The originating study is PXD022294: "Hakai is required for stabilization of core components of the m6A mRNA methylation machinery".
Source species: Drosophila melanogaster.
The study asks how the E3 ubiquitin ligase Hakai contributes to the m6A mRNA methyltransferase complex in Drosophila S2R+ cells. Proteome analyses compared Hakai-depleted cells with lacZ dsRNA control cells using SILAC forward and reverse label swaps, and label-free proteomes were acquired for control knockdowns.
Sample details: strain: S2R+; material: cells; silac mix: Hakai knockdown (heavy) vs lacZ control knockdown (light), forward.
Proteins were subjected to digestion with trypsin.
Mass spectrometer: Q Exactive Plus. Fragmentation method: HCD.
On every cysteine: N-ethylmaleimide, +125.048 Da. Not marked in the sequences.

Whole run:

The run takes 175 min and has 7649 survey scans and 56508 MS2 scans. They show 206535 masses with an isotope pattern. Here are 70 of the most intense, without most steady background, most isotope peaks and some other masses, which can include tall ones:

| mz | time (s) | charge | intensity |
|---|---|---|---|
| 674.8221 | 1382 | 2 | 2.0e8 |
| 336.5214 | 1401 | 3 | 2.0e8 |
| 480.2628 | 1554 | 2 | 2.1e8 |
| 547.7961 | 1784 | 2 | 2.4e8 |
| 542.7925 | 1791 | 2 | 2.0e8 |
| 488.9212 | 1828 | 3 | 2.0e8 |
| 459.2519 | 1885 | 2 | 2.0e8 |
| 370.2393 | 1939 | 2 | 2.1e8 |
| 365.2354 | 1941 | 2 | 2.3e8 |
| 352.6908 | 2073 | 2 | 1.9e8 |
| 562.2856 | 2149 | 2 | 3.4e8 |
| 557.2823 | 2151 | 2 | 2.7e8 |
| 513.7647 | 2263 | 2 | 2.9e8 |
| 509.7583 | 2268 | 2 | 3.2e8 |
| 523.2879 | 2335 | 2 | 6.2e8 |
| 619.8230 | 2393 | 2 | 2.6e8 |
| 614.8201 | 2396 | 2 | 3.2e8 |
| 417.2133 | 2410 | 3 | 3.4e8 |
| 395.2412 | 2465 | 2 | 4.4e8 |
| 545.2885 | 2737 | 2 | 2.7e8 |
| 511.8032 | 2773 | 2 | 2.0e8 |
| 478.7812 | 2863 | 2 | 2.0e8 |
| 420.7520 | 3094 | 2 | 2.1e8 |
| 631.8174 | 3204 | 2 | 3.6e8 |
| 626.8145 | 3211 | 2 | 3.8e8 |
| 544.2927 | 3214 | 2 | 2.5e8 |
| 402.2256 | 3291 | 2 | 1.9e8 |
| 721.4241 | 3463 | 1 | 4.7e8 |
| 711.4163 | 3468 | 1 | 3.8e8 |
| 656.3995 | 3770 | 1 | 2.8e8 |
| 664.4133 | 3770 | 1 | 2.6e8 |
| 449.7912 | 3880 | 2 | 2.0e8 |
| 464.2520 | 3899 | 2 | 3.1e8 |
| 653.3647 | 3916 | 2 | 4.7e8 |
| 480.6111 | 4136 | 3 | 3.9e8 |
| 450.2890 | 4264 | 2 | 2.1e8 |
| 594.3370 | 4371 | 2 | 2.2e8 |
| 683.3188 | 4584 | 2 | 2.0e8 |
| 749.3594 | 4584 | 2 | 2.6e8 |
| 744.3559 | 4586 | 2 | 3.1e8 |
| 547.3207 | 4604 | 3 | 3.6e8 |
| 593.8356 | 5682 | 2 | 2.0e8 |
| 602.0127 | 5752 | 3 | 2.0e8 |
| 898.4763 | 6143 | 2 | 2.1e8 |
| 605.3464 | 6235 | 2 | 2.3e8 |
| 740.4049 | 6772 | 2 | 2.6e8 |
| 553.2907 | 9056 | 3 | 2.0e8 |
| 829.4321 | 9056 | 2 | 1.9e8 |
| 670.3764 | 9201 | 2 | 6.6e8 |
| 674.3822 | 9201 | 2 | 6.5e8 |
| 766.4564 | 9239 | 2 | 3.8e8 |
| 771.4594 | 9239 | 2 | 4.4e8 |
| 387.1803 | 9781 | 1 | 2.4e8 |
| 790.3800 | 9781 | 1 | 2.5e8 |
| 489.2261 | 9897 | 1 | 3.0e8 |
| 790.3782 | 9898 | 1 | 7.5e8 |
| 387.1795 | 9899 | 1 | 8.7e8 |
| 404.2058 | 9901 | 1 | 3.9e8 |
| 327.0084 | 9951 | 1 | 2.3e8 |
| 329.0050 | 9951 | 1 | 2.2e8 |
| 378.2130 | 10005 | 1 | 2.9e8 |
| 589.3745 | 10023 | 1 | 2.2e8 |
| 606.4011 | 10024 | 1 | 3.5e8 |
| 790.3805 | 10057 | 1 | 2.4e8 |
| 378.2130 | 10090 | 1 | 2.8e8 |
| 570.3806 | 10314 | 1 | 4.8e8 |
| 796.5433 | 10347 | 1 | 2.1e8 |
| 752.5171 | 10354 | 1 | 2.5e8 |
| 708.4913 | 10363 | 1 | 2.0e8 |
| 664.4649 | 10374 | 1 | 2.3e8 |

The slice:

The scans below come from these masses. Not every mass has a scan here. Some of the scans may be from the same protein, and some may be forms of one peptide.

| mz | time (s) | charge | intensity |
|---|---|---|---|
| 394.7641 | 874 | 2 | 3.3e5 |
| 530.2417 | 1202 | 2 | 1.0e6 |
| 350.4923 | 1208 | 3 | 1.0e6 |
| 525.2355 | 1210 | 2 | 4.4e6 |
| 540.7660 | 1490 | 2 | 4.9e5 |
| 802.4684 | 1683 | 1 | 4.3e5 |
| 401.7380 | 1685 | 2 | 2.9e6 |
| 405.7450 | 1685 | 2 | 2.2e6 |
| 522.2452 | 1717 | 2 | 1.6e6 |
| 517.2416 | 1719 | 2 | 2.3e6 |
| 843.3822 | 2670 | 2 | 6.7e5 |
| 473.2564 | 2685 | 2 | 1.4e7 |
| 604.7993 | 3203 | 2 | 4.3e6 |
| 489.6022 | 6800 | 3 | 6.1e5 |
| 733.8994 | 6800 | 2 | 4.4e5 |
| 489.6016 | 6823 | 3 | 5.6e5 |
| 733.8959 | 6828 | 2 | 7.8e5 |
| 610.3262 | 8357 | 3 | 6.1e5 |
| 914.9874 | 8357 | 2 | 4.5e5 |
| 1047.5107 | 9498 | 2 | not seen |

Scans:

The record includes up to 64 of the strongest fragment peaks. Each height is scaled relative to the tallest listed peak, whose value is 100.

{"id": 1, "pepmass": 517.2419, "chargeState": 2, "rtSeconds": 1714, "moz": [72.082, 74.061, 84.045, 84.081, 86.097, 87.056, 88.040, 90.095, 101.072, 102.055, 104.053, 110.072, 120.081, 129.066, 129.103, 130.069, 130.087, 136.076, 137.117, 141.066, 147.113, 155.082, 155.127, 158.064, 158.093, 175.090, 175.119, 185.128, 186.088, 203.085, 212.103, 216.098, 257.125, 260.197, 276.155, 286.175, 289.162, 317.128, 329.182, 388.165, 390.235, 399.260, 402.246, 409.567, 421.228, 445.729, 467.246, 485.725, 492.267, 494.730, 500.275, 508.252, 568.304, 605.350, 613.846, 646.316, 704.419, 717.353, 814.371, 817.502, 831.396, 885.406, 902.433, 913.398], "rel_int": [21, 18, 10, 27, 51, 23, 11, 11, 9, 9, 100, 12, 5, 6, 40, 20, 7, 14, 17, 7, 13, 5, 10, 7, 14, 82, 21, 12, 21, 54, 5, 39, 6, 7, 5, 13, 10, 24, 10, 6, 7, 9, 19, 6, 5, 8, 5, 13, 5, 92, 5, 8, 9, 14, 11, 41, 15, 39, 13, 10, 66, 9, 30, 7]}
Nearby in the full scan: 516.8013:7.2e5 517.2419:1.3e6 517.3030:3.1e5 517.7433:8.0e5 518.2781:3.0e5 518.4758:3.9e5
Interpreted peaks: 175.119 [y1 +R], 289.162 [y2 +N], 402.246 [y3 +L], 646.316 [y5 +ED], 717.353 [y6 +A], 831.396 [y7 +N], 902.433 [y8 +A], 203.085 [b2 +MA], 317.128 [b3 +N], 388.165 [b4 +A], 158.093 [y1-17], 814.371 [y7-17], 885.406 [y8-17], 175.090 [a2], 186.088 [internal AN], 257.125 [internal ANA], 84.045 [immonium E-18], 86.097 [immonium L/I], 87.056 [immonium N], 88.040 [immonium D], 102.055 [immonium E], 104.053 [immonium M]
Leading candidate: MANAEDLNR
Probability correct: 99%

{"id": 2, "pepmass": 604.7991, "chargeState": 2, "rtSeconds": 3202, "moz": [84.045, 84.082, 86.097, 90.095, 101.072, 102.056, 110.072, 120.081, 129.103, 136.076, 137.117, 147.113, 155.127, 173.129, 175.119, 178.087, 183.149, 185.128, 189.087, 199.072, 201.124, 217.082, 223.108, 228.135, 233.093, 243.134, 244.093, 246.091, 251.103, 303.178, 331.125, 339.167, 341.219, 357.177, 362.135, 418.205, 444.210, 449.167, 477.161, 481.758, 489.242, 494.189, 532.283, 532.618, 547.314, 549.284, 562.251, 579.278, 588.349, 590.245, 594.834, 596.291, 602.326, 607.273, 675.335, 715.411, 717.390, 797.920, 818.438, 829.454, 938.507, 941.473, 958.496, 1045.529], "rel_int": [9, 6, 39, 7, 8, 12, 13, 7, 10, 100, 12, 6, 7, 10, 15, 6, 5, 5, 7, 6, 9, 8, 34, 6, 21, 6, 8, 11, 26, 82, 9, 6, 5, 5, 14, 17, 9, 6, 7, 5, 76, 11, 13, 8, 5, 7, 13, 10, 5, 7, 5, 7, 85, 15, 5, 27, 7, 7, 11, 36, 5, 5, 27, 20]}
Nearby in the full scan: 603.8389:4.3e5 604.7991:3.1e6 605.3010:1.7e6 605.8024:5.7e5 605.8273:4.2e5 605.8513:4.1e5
Interpreted peaks: 175.119 [y1 +R], 303.178 [y2 +Q], 418.205 [y3 +D], 489.242 [y4 +A], 602.326 [y5 +I], 715.411 [y6 +L], 829.454 [y7 +N], 958.496 [y8 +E], 1045.529 [y9 +S], 251.103 [b2 +YS], 494.189 [b4 +EN], 607.273 [b5 +L], 941.473 [y8-17], 233.093 [b2-18], 362.135 [b3-18], 477.161 [b4-17], 590.245 [b5-17], 223.108 [a2], 579.278 [a5], 596.291 [prec-17(2+)], 185.128 [internal IA], 189.087 [internal SE-28], 199.072 [internal SE-18], 217.082 [internal SE], 228.135 [internal NL], 244.093 [internal EN], 331.125 [internal SEN], 339.167 [internal ENL-18], 341.219 [internal NLI], 357.177 [internal ENL], 444.210 [internal SENL], 84.045 [immonium E-18], 86.097 [immonium L/I], 101.072 [immonium Q], 102.056 [immonium E], 136.076 [immonium Y]
Leading candidate: YSENLIADQR
Probability correct: 99%

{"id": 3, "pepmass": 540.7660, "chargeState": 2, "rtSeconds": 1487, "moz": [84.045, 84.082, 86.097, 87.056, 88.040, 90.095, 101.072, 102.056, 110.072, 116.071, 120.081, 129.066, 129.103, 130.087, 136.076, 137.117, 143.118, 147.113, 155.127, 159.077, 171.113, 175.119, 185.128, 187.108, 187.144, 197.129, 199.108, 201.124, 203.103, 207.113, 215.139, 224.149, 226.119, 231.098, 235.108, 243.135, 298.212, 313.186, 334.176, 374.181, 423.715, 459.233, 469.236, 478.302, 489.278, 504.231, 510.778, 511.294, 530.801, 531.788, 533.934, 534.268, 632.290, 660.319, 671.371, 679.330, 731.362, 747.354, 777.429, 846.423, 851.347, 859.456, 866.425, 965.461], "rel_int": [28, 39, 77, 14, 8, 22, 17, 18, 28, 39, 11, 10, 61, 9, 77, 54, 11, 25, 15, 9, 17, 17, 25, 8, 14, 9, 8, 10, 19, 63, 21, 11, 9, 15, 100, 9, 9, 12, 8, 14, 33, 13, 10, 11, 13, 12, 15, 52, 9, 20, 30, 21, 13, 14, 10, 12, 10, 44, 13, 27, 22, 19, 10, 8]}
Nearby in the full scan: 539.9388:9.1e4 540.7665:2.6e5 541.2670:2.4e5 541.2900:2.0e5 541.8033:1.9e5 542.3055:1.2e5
Interpreted peaks: 116.071 [y1 +P], 504.231 [y4 +HNH], 660.319 [y6 +GV], 747.354 [y7 +S], 374.181 [y7(2+)], 846.423 [y8 +V], 423.715 [y8(2+)], 459.233 [y9(2+) +A], 235.108 [b2 +YA], 334.176 [b3 +V], 965.461 [b9], 207.113 [a2], 87.056 [immonium N], 110.072 [immonium H], 136.076 [immonium Y]
Leading candidate: YAVSGVHNHP
Probability correct: 99%

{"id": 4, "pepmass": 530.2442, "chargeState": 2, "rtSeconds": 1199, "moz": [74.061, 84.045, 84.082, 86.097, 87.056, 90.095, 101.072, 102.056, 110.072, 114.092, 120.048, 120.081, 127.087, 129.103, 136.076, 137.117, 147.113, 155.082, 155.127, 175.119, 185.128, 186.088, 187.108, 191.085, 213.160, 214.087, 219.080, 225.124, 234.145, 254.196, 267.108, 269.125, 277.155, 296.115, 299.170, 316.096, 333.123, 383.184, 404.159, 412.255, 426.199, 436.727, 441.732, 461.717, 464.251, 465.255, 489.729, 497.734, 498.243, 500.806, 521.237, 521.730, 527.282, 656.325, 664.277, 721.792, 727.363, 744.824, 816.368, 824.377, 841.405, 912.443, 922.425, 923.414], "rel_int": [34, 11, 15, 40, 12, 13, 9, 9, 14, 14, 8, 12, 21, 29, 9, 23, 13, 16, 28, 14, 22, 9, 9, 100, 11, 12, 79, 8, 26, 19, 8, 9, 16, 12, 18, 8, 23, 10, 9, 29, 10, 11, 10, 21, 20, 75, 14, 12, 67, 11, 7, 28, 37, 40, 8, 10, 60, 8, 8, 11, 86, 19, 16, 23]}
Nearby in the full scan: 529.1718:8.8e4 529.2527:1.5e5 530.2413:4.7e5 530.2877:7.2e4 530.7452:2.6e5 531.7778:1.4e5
Interpreted peaks: 185.128 [y1 +R(+10.01)], 299.170 [y2 +N], 412.255 [y3 +L], 527.282 [y4 +D], 656.325 [y5 +E], 727.363 [y6 +A], 841.405 [y7 +N], 912.443 [y8 +A], 219.080 [b2 +M(+15.99)A], 333.123 [b3 +N], 404.159 [b4 +A], 824.377 [y7-17], 155.082 [b2-64], 269.125 [b3-64], 316.096 [b3-17], 120.048 [a1], 191.085 [a2], 498.243 [prec-64(2+)], 521.237 [prec-18(2+)], 521.730 [prec-17(2+)], 186.088 [internal AN], 84.045 [immonium E-18], 86.097 [immonium L/I], 87.056 [immonium N], 102.056 [immonium E]
Leading candidate: M(+15.99)ANAEDLNR(+10.01)
Probability correct: 99%

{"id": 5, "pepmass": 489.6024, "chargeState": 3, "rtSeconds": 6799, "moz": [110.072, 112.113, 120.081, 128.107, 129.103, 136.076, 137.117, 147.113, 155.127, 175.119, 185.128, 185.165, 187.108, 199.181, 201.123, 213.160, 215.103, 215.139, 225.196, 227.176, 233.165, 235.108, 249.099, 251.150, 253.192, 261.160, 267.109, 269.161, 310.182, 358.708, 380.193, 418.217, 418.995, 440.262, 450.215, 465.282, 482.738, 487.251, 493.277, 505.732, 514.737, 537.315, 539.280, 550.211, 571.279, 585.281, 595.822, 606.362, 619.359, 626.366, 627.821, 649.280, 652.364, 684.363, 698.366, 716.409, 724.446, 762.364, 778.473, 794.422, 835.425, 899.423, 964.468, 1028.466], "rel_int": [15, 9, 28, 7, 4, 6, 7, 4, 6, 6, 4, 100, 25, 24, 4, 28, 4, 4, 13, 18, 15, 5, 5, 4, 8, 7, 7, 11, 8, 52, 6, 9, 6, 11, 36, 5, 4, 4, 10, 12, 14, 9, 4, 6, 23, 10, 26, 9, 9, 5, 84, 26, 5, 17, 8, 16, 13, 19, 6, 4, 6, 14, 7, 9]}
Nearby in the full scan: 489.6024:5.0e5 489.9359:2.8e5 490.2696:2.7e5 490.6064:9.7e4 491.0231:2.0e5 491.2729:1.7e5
Interpreted peaks: 175.119 [y1 +R], 550.211 [y3 +M(+15.99)C], 649.280 [y4 +V], 762.364 [y5 +I], 899.423 [y6 +H], 450.215 [y6(2+)], 1028.466 [y7 +E], 514.737 [y7(2+)], 571.279 [y8(2+) +L], 627.821 [y9(2+) +L], 684.363 [y10(2+) +I], 213.160 [b2 +VI], 585.281 [y4-64], 698.366 [y5-64], 835.425 [y6-64], 418.217 [y6-64(2+)], 964.468 [y7-64], 482.738 [y7-64(2+)], 505.732 [y7-18(2+)], 539.280 [y8-64(2+)], 595.822 [y9-64(2+)], 652.364 [y10-64(2+)], 185.165 [a2], 199.181 [internal IL-28], 227.176 [internal IL], 249.099 [internal EH-18], 251.150 [internal HI], 267.109 [internal EH], 380.193 [internal LEH], 493.277 [internal LLEH], 110.072 [immonium H]
Leading candidate: VILLEHIVM(+15.99)CR
Probability correct: 99%

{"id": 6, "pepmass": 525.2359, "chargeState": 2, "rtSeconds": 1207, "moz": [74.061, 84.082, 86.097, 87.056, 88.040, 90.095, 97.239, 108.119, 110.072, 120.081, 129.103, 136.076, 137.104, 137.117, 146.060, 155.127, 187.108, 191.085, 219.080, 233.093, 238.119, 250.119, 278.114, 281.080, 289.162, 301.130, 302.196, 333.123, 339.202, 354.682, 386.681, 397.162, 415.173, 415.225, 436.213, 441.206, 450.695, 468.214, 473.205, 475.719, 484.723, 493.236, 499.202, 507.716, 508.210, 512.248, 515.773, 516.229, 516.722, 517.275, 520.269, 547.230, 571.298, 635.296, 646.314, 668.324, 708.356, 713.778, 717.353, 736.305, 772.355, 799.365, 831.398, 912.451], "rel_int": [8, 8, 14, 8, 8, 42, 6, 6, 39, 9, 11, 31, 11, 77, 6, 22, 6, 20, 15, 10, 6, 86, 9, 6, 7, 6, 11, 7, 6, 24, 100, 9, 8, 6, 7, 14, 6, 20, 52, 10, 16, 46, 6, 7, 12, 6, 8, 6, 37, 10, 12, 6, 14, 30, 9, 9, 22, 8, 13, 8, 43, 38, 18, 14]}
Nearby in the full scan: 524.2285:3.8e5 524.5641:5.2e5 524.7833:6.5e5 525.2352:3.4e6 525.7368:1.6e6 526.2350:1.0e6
Compared with scan 4, the neutral mass is about 10.02 Da lighter. Recurring here: scan 4's b2 and b3. Shifted by that mass: scan 4's y2 to 289.162, y4 to 517.275, y5 to 646.314, y6 to 717.353, y7 to 831.398.
Interpreted peaks: 289.162 [y2 +NR], 517.275 [y4 +DL], 646.314 [y5 +E], 717.353 [y6 +A], 831.398 [y7 +N], 219.080 [b2 +M(+15.99)A], 333.123 [b3 +N], 191.085 [a2], 493.236 [prec-64(2+)], 516.229 [prec-18(2+)], 516.722 [prec-17(2+)], 86.097 [immonium L/I], 87.056 [immonium N], 88.040 [immonium D]
Leading candidate: M(+15.99)ANAEDLNR
Probability correct: 90%

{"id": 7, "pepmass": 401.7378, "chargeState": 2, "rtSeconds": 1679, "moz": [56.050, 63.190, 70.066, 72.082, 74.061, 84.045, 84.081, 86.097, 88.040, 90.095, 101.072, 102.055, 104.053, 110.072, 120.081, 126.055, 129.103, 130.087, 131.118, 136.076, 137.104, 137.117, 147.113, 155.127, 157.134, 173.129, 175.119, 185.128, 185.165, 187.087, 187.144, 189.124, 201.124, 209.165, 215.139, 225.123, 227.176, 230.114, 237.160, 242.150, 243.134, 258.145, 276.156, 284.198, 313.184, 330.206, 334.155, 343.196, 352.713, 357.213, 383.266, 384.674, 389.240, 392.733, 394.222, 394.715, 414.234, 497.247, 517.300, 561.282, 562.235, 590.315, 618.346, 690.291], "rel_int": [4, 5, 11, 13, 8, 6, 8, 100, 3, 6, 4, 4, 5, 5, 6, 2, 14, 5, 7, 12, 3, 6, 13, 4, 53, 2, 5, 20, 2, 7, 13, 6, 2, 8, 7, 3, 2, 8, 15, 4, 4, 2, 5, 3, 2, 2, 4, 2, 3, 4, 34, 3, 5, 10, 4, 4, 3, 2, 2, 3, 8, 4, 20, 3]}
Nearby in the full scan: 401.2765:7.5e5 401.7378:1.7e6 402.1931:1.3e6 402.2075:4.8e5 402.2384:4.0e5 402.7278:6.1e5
Interpreted peaks: 147.113 [y1 +K], 276.156 [y2 +E], 389.240 [y3 +I], 517.300 [y4 +Q], 618.346 [y5 +T], 185.128 [b2 +AL], 414.234 [b4 +TQ], 129.103 [y1-18], 130.087 [y1-17], 258.145 [y2-18], 357.213 [y6-18(2+)], 157.134 [a2], 392.733 [prec-18(2+)], 187.144 [internal LT-28], 215.139 [internal LT], 225.123 [internal IE-18], 230.114 [internal TQ], 242.150 [internal QI], 243.134 [internal IE], 343.196 [internal LTQ], 74.061 [immonium T], 84.045 [immonium E-18], 84.081 [immonium K-17], 86.097 [immonium L/I], 101.072 [immonium Q], 102.055 [immonium E]
Leading candidate: ALTQIEK
Probability correct: 98%

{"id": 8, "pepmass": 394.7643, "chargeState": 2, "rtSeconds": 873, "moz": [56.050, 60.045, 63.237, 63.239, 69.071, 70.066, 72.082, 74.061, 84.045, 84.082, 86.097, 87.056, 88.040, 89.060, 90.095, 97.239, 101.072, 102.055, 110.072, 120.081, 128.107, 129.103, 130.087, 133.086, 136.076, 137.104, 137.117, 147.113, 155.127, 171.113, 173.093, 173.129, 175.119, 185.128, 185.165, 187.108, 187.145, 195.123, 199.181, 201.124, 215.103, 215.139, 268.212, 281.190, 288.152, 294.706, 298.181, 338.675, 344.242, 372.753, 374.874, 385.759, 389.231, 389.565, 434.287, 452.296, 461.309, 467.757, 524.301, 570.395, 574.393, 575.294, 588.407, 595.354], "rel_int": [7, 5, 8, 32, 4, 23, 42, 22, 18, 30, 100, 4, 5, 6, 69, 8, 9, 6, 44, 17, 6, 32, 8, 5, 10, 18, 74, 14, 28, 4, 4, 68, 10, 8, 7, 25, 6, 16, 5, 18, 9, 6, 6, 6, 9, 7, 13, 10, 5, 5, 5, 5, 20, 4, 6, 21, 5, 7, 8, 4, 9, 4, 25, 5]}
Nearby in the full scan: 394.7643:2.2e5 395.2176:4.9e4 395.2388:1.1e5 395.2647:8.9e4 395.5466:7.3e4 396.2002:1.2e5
Interpreted peaks: 155.127 [y1 +K(+8.01)], 268.212 [y2 +L], 452.296 [y4 +PS], 588.407 [y5 +K(+8.01)], 294.706 [y5(2+)], 344.242 [y6(2+) +V], 201.124 [b2 +TV], 434.287 [b4 +K(+8.01)P], 137.117 [y1-18], 570.395 [y5-18], 74.061 [a1], 173.129 [a2], 385.759 [prec-18(2+)], 60.045 [immonium S], 70.066 [immonium P], 72.082 [immonium V], 86.097 [immonium L/I]
Leading candidate: TVK(+8.01)PSLK(+8.01)
Probability correct: 85%

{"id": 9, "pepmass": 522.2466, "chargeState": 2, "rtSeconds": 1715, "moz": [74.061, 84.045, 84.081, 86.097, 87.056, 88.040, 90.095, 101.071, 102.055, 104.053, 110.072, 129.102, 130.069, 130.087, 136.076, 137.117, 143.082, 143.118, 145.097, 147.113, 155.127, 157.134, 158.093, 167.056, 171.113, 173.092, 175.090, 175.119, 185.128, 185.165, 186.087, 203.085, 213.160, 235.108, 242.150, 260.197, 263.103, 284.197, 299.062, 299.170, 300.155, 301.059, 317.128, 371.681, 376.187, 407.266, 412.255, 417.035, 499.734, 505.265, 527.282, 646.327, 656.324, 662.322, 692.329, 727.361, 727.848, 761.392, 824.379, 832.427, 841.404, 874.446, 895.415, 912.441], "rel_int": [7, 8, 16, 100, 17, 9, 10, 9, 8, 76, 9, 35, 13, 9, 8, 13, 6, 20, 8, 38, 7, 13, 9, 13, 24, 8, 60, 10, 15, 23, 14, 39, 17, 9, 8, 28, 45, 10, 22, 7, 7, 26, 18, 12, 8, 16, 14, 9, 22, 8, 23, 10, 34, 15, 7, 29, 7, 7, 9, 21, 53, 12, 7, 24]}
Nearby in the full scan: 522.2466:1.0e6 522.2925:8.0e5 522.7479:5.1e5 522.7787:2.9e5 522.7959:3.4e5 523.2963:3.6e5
Relative to scan 1, this peptide measures about 10.01 Da heavier. Shared peaks include scan 1's b2 and b3. Shifted by that mass: that scan's y1 to 185.128, y2 to 299.170, y3 to 412.255, y5 to 656.324, y6 to 727.361.
Interpreted peaks: 185.128 [y1 +R(+10.01)], 299.170 [y2 +N], 412.255 [y3 +L], 527.282 [y4 +D], 656.324 [y5 +E], 727.361 [y6 +A], 841.404 [y7 +N], 912.441 [y8 +A], 203.085 [b2 +MA], 317.128 [b3 +N], 824.379 [y7-17], 895.415 [y8-17], 175.090 [a2], 158.093 [internal AN-28], 186.087 [internal AN], 84.045 [immonium E-18], 86.097 [immonium L/I], 87.056 [immonium N], 88.040 [immonium D], 102.055 [immonium E], 104.053 [immonium M]
Leading candidate: MANAEDLNR(+10.01)
Probability correct: 99%

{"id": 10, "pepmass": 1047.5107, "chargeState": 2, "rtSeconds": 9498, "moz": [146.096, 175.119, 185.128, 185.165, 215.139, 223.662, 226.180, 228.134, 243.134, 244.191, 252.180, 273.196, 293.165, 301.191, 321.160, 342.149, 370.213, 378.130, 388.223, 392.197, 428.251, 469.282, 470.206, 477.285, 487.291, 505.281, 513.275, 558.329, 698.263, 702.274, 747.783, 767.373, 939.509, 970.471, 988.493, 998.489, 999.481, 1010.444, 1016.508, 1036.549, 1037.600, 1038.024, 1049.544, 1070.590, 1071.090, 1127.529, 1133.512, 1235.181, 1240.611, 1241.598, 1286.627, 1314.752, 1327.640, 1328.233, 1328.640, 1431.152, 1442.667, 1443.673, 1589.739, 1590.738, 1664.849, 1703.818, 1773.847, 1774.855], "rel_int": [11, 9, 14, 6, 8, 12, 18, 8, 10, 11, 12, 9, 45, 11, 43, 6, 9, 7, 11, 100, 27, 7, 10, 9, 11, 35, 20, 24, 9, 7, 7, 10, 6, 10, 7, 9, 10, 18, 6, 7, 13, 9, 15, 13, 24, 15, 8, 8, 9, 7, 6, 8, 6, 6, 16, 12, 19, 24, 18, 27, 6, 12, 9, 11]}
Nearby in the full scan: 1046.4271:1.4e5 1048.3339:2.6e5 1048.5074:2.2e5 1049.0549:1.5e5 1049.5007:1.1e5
Interpreted peaks: 428.251 [y4], 970.471 [y8], 342.149 [b2 +CI], 470.206 [b3 +Q], 698.263 [b4 +C], 1010.444 [b7 +LQA]
Leading candidate: CIQCLQALFTFM(+15.99)PPSK at M+1
Probability correct: 50%

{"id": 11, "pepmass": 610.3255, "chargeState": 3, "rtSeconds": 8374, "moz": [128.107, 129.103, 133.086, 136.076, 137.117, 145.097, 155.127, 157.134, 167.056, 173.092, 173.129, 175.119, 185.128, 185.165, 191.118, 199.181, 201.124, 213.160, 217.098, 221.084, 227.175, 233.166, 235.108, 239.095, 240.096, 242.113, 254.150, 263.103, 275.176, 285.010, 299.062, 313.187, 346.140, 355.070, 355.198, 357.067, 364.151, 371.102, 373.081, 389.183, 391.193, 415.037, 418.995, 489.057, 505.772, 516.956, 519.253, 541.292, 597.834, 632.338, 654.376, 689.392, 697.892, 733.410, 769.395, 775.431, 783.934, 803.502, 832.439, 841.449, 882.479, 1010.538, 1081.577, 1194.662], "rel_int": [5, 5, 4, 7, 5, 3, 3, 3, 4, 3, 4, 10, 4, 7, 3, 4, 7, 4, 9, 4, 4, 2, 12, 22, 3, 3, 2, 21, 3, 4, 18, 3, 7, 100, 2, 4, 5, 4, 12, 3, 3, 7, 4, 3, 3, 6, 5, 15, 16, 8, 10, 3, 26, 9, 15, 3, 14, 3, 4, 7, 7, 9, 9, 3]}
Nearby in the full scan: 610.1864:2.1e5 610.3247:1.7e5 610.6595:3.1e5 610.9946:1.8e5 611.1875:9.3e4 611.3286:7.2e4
Interpreted peaks: 175.119 [y1 +R], 391.193 [y3 +TD], 519.253 [y4 +Q], 632.338 [y5 +L], 769.395 [y6 +H], 882.479 [y7 +L], 1010.538 [y8 +Q], 505.772 [y8(2+)], 1081.577 [y9 +A], 541.292 [y9(2+)], 1194.662 [y10 +L], 597.834 [y10(2+)], 654.376 [y11(2+) +L], 697.892 [y12(2+) +S], 733.410 [y13(2+) +A], 783.934 [y14(2+) +T], 841.449 [y15(2+) +D], 263.103 [b2 +FD], 364.151 [b3 +T], 832.439 [y15-18(2+)], 346.140 [b3-18], 235.108 [a2], 145.097 [internal TA-28], 157.134 [internal LA-28], 173.092 [internal TA], 173.129 [internal SL-28], 185.128 [internal LA], 199.181 [internal LL-28], 201.124 [internal SL], 227.175 [internal LL], 313.187 [internal LAQ]
Leading candidate: FDTASLLAQLHLQTDR
Probability correct: 99%

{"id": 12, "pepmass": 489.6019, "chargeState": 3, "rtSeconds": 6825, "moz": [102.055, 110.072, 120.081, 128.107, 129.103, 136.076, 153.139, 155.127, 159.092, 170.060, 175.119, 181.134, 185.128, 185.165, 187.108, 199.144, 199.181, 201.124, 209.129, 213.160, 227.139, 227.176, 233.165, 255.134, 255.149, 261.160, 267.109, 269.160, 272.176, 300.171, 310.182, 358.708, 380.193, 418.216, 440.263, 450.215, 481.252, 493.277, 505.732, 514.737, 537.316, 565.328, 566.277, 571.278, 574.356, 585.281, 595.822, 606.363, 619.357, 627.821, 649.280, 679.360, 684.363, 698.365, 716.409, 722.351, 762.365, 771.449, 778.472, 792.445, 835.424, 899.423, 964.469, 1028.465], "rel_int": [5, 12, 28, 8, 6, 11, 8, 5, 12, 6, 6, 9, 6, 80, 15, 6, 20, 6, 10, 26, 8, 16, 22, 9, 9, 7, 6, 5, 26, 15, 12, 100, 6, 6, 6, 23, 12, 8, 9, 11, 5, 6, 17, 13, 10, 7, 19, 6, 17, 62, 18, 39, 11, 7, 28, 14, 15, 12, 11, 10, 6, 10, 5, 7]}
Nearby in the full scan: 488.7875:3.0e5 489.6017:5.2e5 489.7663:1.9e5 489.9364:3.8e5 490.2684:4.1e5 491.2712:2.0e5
Same precursor as scan 5 and at about the same time. The peaks in common include that scan's y5, y6, y6(2+), y7, y7(2+), y8(2+), y9(2+) and y10(2+).
Interpreted peaks: 175.119 [y1 +R], 649.280 [y4 +VM(+15.99)C], 762.365 [y5 +I], 899.423 [y6 +H], 450.215 [y6(2+)], 1028.465 [y7 +E], 514.737 [y7(2+)], 571.278 [y8(2+) +L], 627.821 [y9(2+) +L], 684.363 [y10(2+) +I], 213.160 [b2 +VI], 585.281 [y4-64], 698.365 [y5-64], 835.424 [y6-64], 418.216 [y6-64(2+)], 964.469 [y7-64], 505.732 [y7-18(2+)], 595.822 [y9-64(2+)], 185.165 [a2], 380.193 [internal LEH], 493.277 [internal LLEH], 102.055 [immonium E], 110.072 [immonium H]
Leading candidate: VILLEHIVM(+15.99)CR
Probability correct: 99%

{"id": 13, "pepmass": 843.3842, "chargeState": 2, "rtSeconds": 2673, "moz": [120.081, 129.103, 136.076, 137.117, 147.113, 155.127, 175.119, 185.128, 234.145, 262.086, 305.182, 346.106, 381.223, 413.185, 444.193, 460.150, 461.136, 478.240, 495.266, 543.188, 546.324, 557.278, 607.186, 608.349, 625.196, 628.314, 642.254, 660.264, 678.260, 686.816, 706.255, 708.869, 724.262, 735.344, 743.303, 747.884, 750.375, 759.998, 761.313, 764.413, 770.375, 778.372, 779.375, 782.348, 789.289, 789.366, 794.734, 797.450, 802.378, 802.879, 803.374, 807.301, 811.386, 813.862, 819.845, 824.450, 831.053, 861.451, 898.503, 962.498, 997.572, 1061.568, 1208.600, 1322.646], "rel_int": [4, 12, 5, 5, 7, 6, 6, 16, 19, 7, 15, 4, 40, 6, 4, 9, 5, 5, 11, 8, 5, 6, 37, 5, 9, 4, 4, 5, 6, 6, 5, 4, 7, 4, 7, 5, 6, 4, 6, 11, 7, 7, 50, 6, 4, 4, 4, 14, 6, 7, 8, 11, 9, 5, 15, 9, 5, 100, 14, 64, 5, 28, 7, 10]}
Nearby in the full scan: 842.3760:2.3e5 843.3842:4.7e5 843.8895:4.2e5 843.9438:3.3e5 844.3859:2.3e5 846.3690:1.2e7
Interpreted peaks: 147.113 [y1 +K], 234.145 [y2 +S], 305.182 [y3 +A], 546.324 [y5 +QL], 861.451 [y8 +PAM(+15.99)], 962.498 [y9 +T], 1061.568 [y10 +V], 735.344 [y13(2+) +MNM(+31.99)], 625.196 [b5], 724.262 [b6 +V], 129.103 [y1-18], 797.450 [y8-64], 898.503 [y9-64], 997.572 [y10-64], 607.186 [b5-18], 706.255 [b6-18], 807.301 [b7-18], 811.386 [prec-64(2+)], 185.128 [internal LA], 444.193 [internal PAM(+15.99)Q], 557.278 [internal PAM(+15.99)QL], 628.314 [internal PAM(+15.99)QLA]
Leading candidate: ESMNM(+31.99)VTPAM(+15.99)QLASK
Probability correct: 75%
Not ruled out: ESM(+31.99)NMVTPAM(+15.99)QLASK 15%
Same sequence; the site is what is uncertain.

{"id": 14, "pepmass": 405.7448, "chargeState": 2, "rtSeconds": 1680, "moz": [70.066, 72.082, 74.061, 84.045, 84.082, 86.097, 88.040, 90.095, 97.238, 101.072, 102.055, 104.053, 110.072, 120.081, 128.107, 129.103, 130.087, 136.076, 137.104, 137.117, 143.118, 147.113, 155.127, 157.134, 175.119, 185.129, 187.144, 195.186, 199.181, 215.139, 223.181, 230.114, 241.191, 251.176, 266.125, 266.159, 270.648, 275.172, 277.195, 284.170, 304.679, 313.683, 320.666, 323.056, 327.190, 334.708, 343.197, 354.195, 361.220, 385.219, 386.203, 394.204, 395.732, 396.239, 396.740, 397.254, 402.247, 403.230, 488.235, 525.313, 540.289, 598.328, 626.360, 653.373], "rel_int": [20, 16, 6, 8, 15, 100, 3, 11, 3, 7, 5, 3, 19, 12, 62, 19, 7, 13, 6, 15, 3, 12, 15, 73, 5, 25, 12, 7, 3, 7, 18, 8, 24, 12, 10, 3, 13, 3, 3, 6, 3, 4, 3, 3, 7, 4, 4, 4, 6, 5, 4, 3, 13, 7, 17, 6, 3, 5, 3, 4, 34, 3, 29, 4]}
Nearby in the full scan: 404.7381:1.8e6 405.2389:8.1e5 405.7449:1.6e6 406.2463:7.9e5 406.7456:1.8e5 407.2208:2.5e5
Compared with scan 7, the neutral mass is about 8.01 Da heavier. Shared peaks include that scan's b2. Shifted by that mass: that scan's y1 to 155.127, y2 to 284.170, y3 to 397.254, y4 to 525.313, y5 to 626.360.
Interpreted peaks: 155.127 [y1 +K(+8.01)], 284.170 [y2 +E], 397.254 [y3 +I], 525.313 [y4 +Q], 626.360 [y5 +T], 313.683 [y5(2+)], 185.129 [b2 +AL], 137.117 [y1-18], 266.159 [y2-18], 304.679 [y5-18(2+)], 361.220 [y6-18(2+)], 157.134 [a2], 396.740 [prec-18(2+)], 343.197 [internal LTQ], 74.061 [immonium T], 84.045 [immonium E-18], 86.097 [immonium L/I], 101.072 [immonium Q], 102.055 [immonium E]
Leading candidate: ALTQIEK(+8.01)
Probability correct: 99%

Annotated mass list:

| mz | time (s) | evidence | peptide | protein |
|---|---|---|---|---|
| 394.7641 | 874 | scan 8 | TVK(+8.01)PSLK(+8.01) | Mau2 |
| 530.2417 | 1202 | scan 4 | M(+15.99)ANAEDLNR(+10.01) | Mau2 |
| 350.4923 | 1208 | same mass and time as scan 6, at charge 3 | M(+15.99)ANAEDLNR | Mau2 |
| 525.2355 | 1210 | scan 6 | M(+15.99)ANAEDLNR | Mau2 |
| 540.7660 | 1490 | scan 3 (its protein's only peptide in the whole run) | YAVSGVHNHP | mod(mdg4) (or a close relative) (rests on one peptide) |
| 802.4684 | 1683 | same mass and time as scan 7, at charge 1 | ALTQIEK | Mau2 |
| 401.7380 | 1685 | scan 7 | ALTQIEK | Mau2 |
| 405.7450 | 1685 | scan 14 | ALTQIEK(+8.01) | Mau2 |
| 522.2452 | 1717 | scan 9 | MANAEDLNR(+10.01) | Mau2 |
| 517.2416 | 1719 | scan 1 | MANAEDLNR | Mau2 |
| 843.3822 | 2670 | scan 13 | ESMNM(+31.99)VTPAM(+15.99)QLASK (site uncertain) | Mau2 |
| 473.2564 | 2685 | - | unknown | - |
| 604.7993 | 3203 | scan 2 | YSENLIADQR | Mau2 |
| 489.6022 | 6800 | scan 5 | VILLEHIVM(+15.99)CR | Mau2 |
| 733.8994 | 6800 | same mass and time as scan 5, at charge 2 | VILLEHIVM(+15.99)CR | Mau2 |
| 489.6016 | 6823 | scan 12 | VILLEHIVM(+15.99)CR | Mau2 |
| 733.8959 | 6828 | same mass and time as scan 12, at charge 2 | VILLEHIVM(+15.99)CR | Mau2 |
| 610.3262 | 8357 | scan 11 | FDTASLLAQLHLQTDR | Mau2 |
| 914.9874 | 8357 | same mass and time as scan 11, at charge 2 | FDTASLLAQLHLQTDR | Mau2 |
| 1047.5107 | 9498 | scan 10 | CIQCLQALFTFM(+15.99)PPSK at M+1 (uncertain) | Mau2, if the peptide is right |

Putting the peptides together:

- Scans 1, 2, 4, 5, 6, 7, 8, 9, 11, 12, 13 and 14: 7 peptides of MAU2 chromatid cohesion factor homolog (Mau2, Q9VFC0). These scans cover residues 97-112, 239-245, 310-316, 331-341, 482-490, 511-525 and 562-571 of its 632 residues. Scan 10 may belong here too.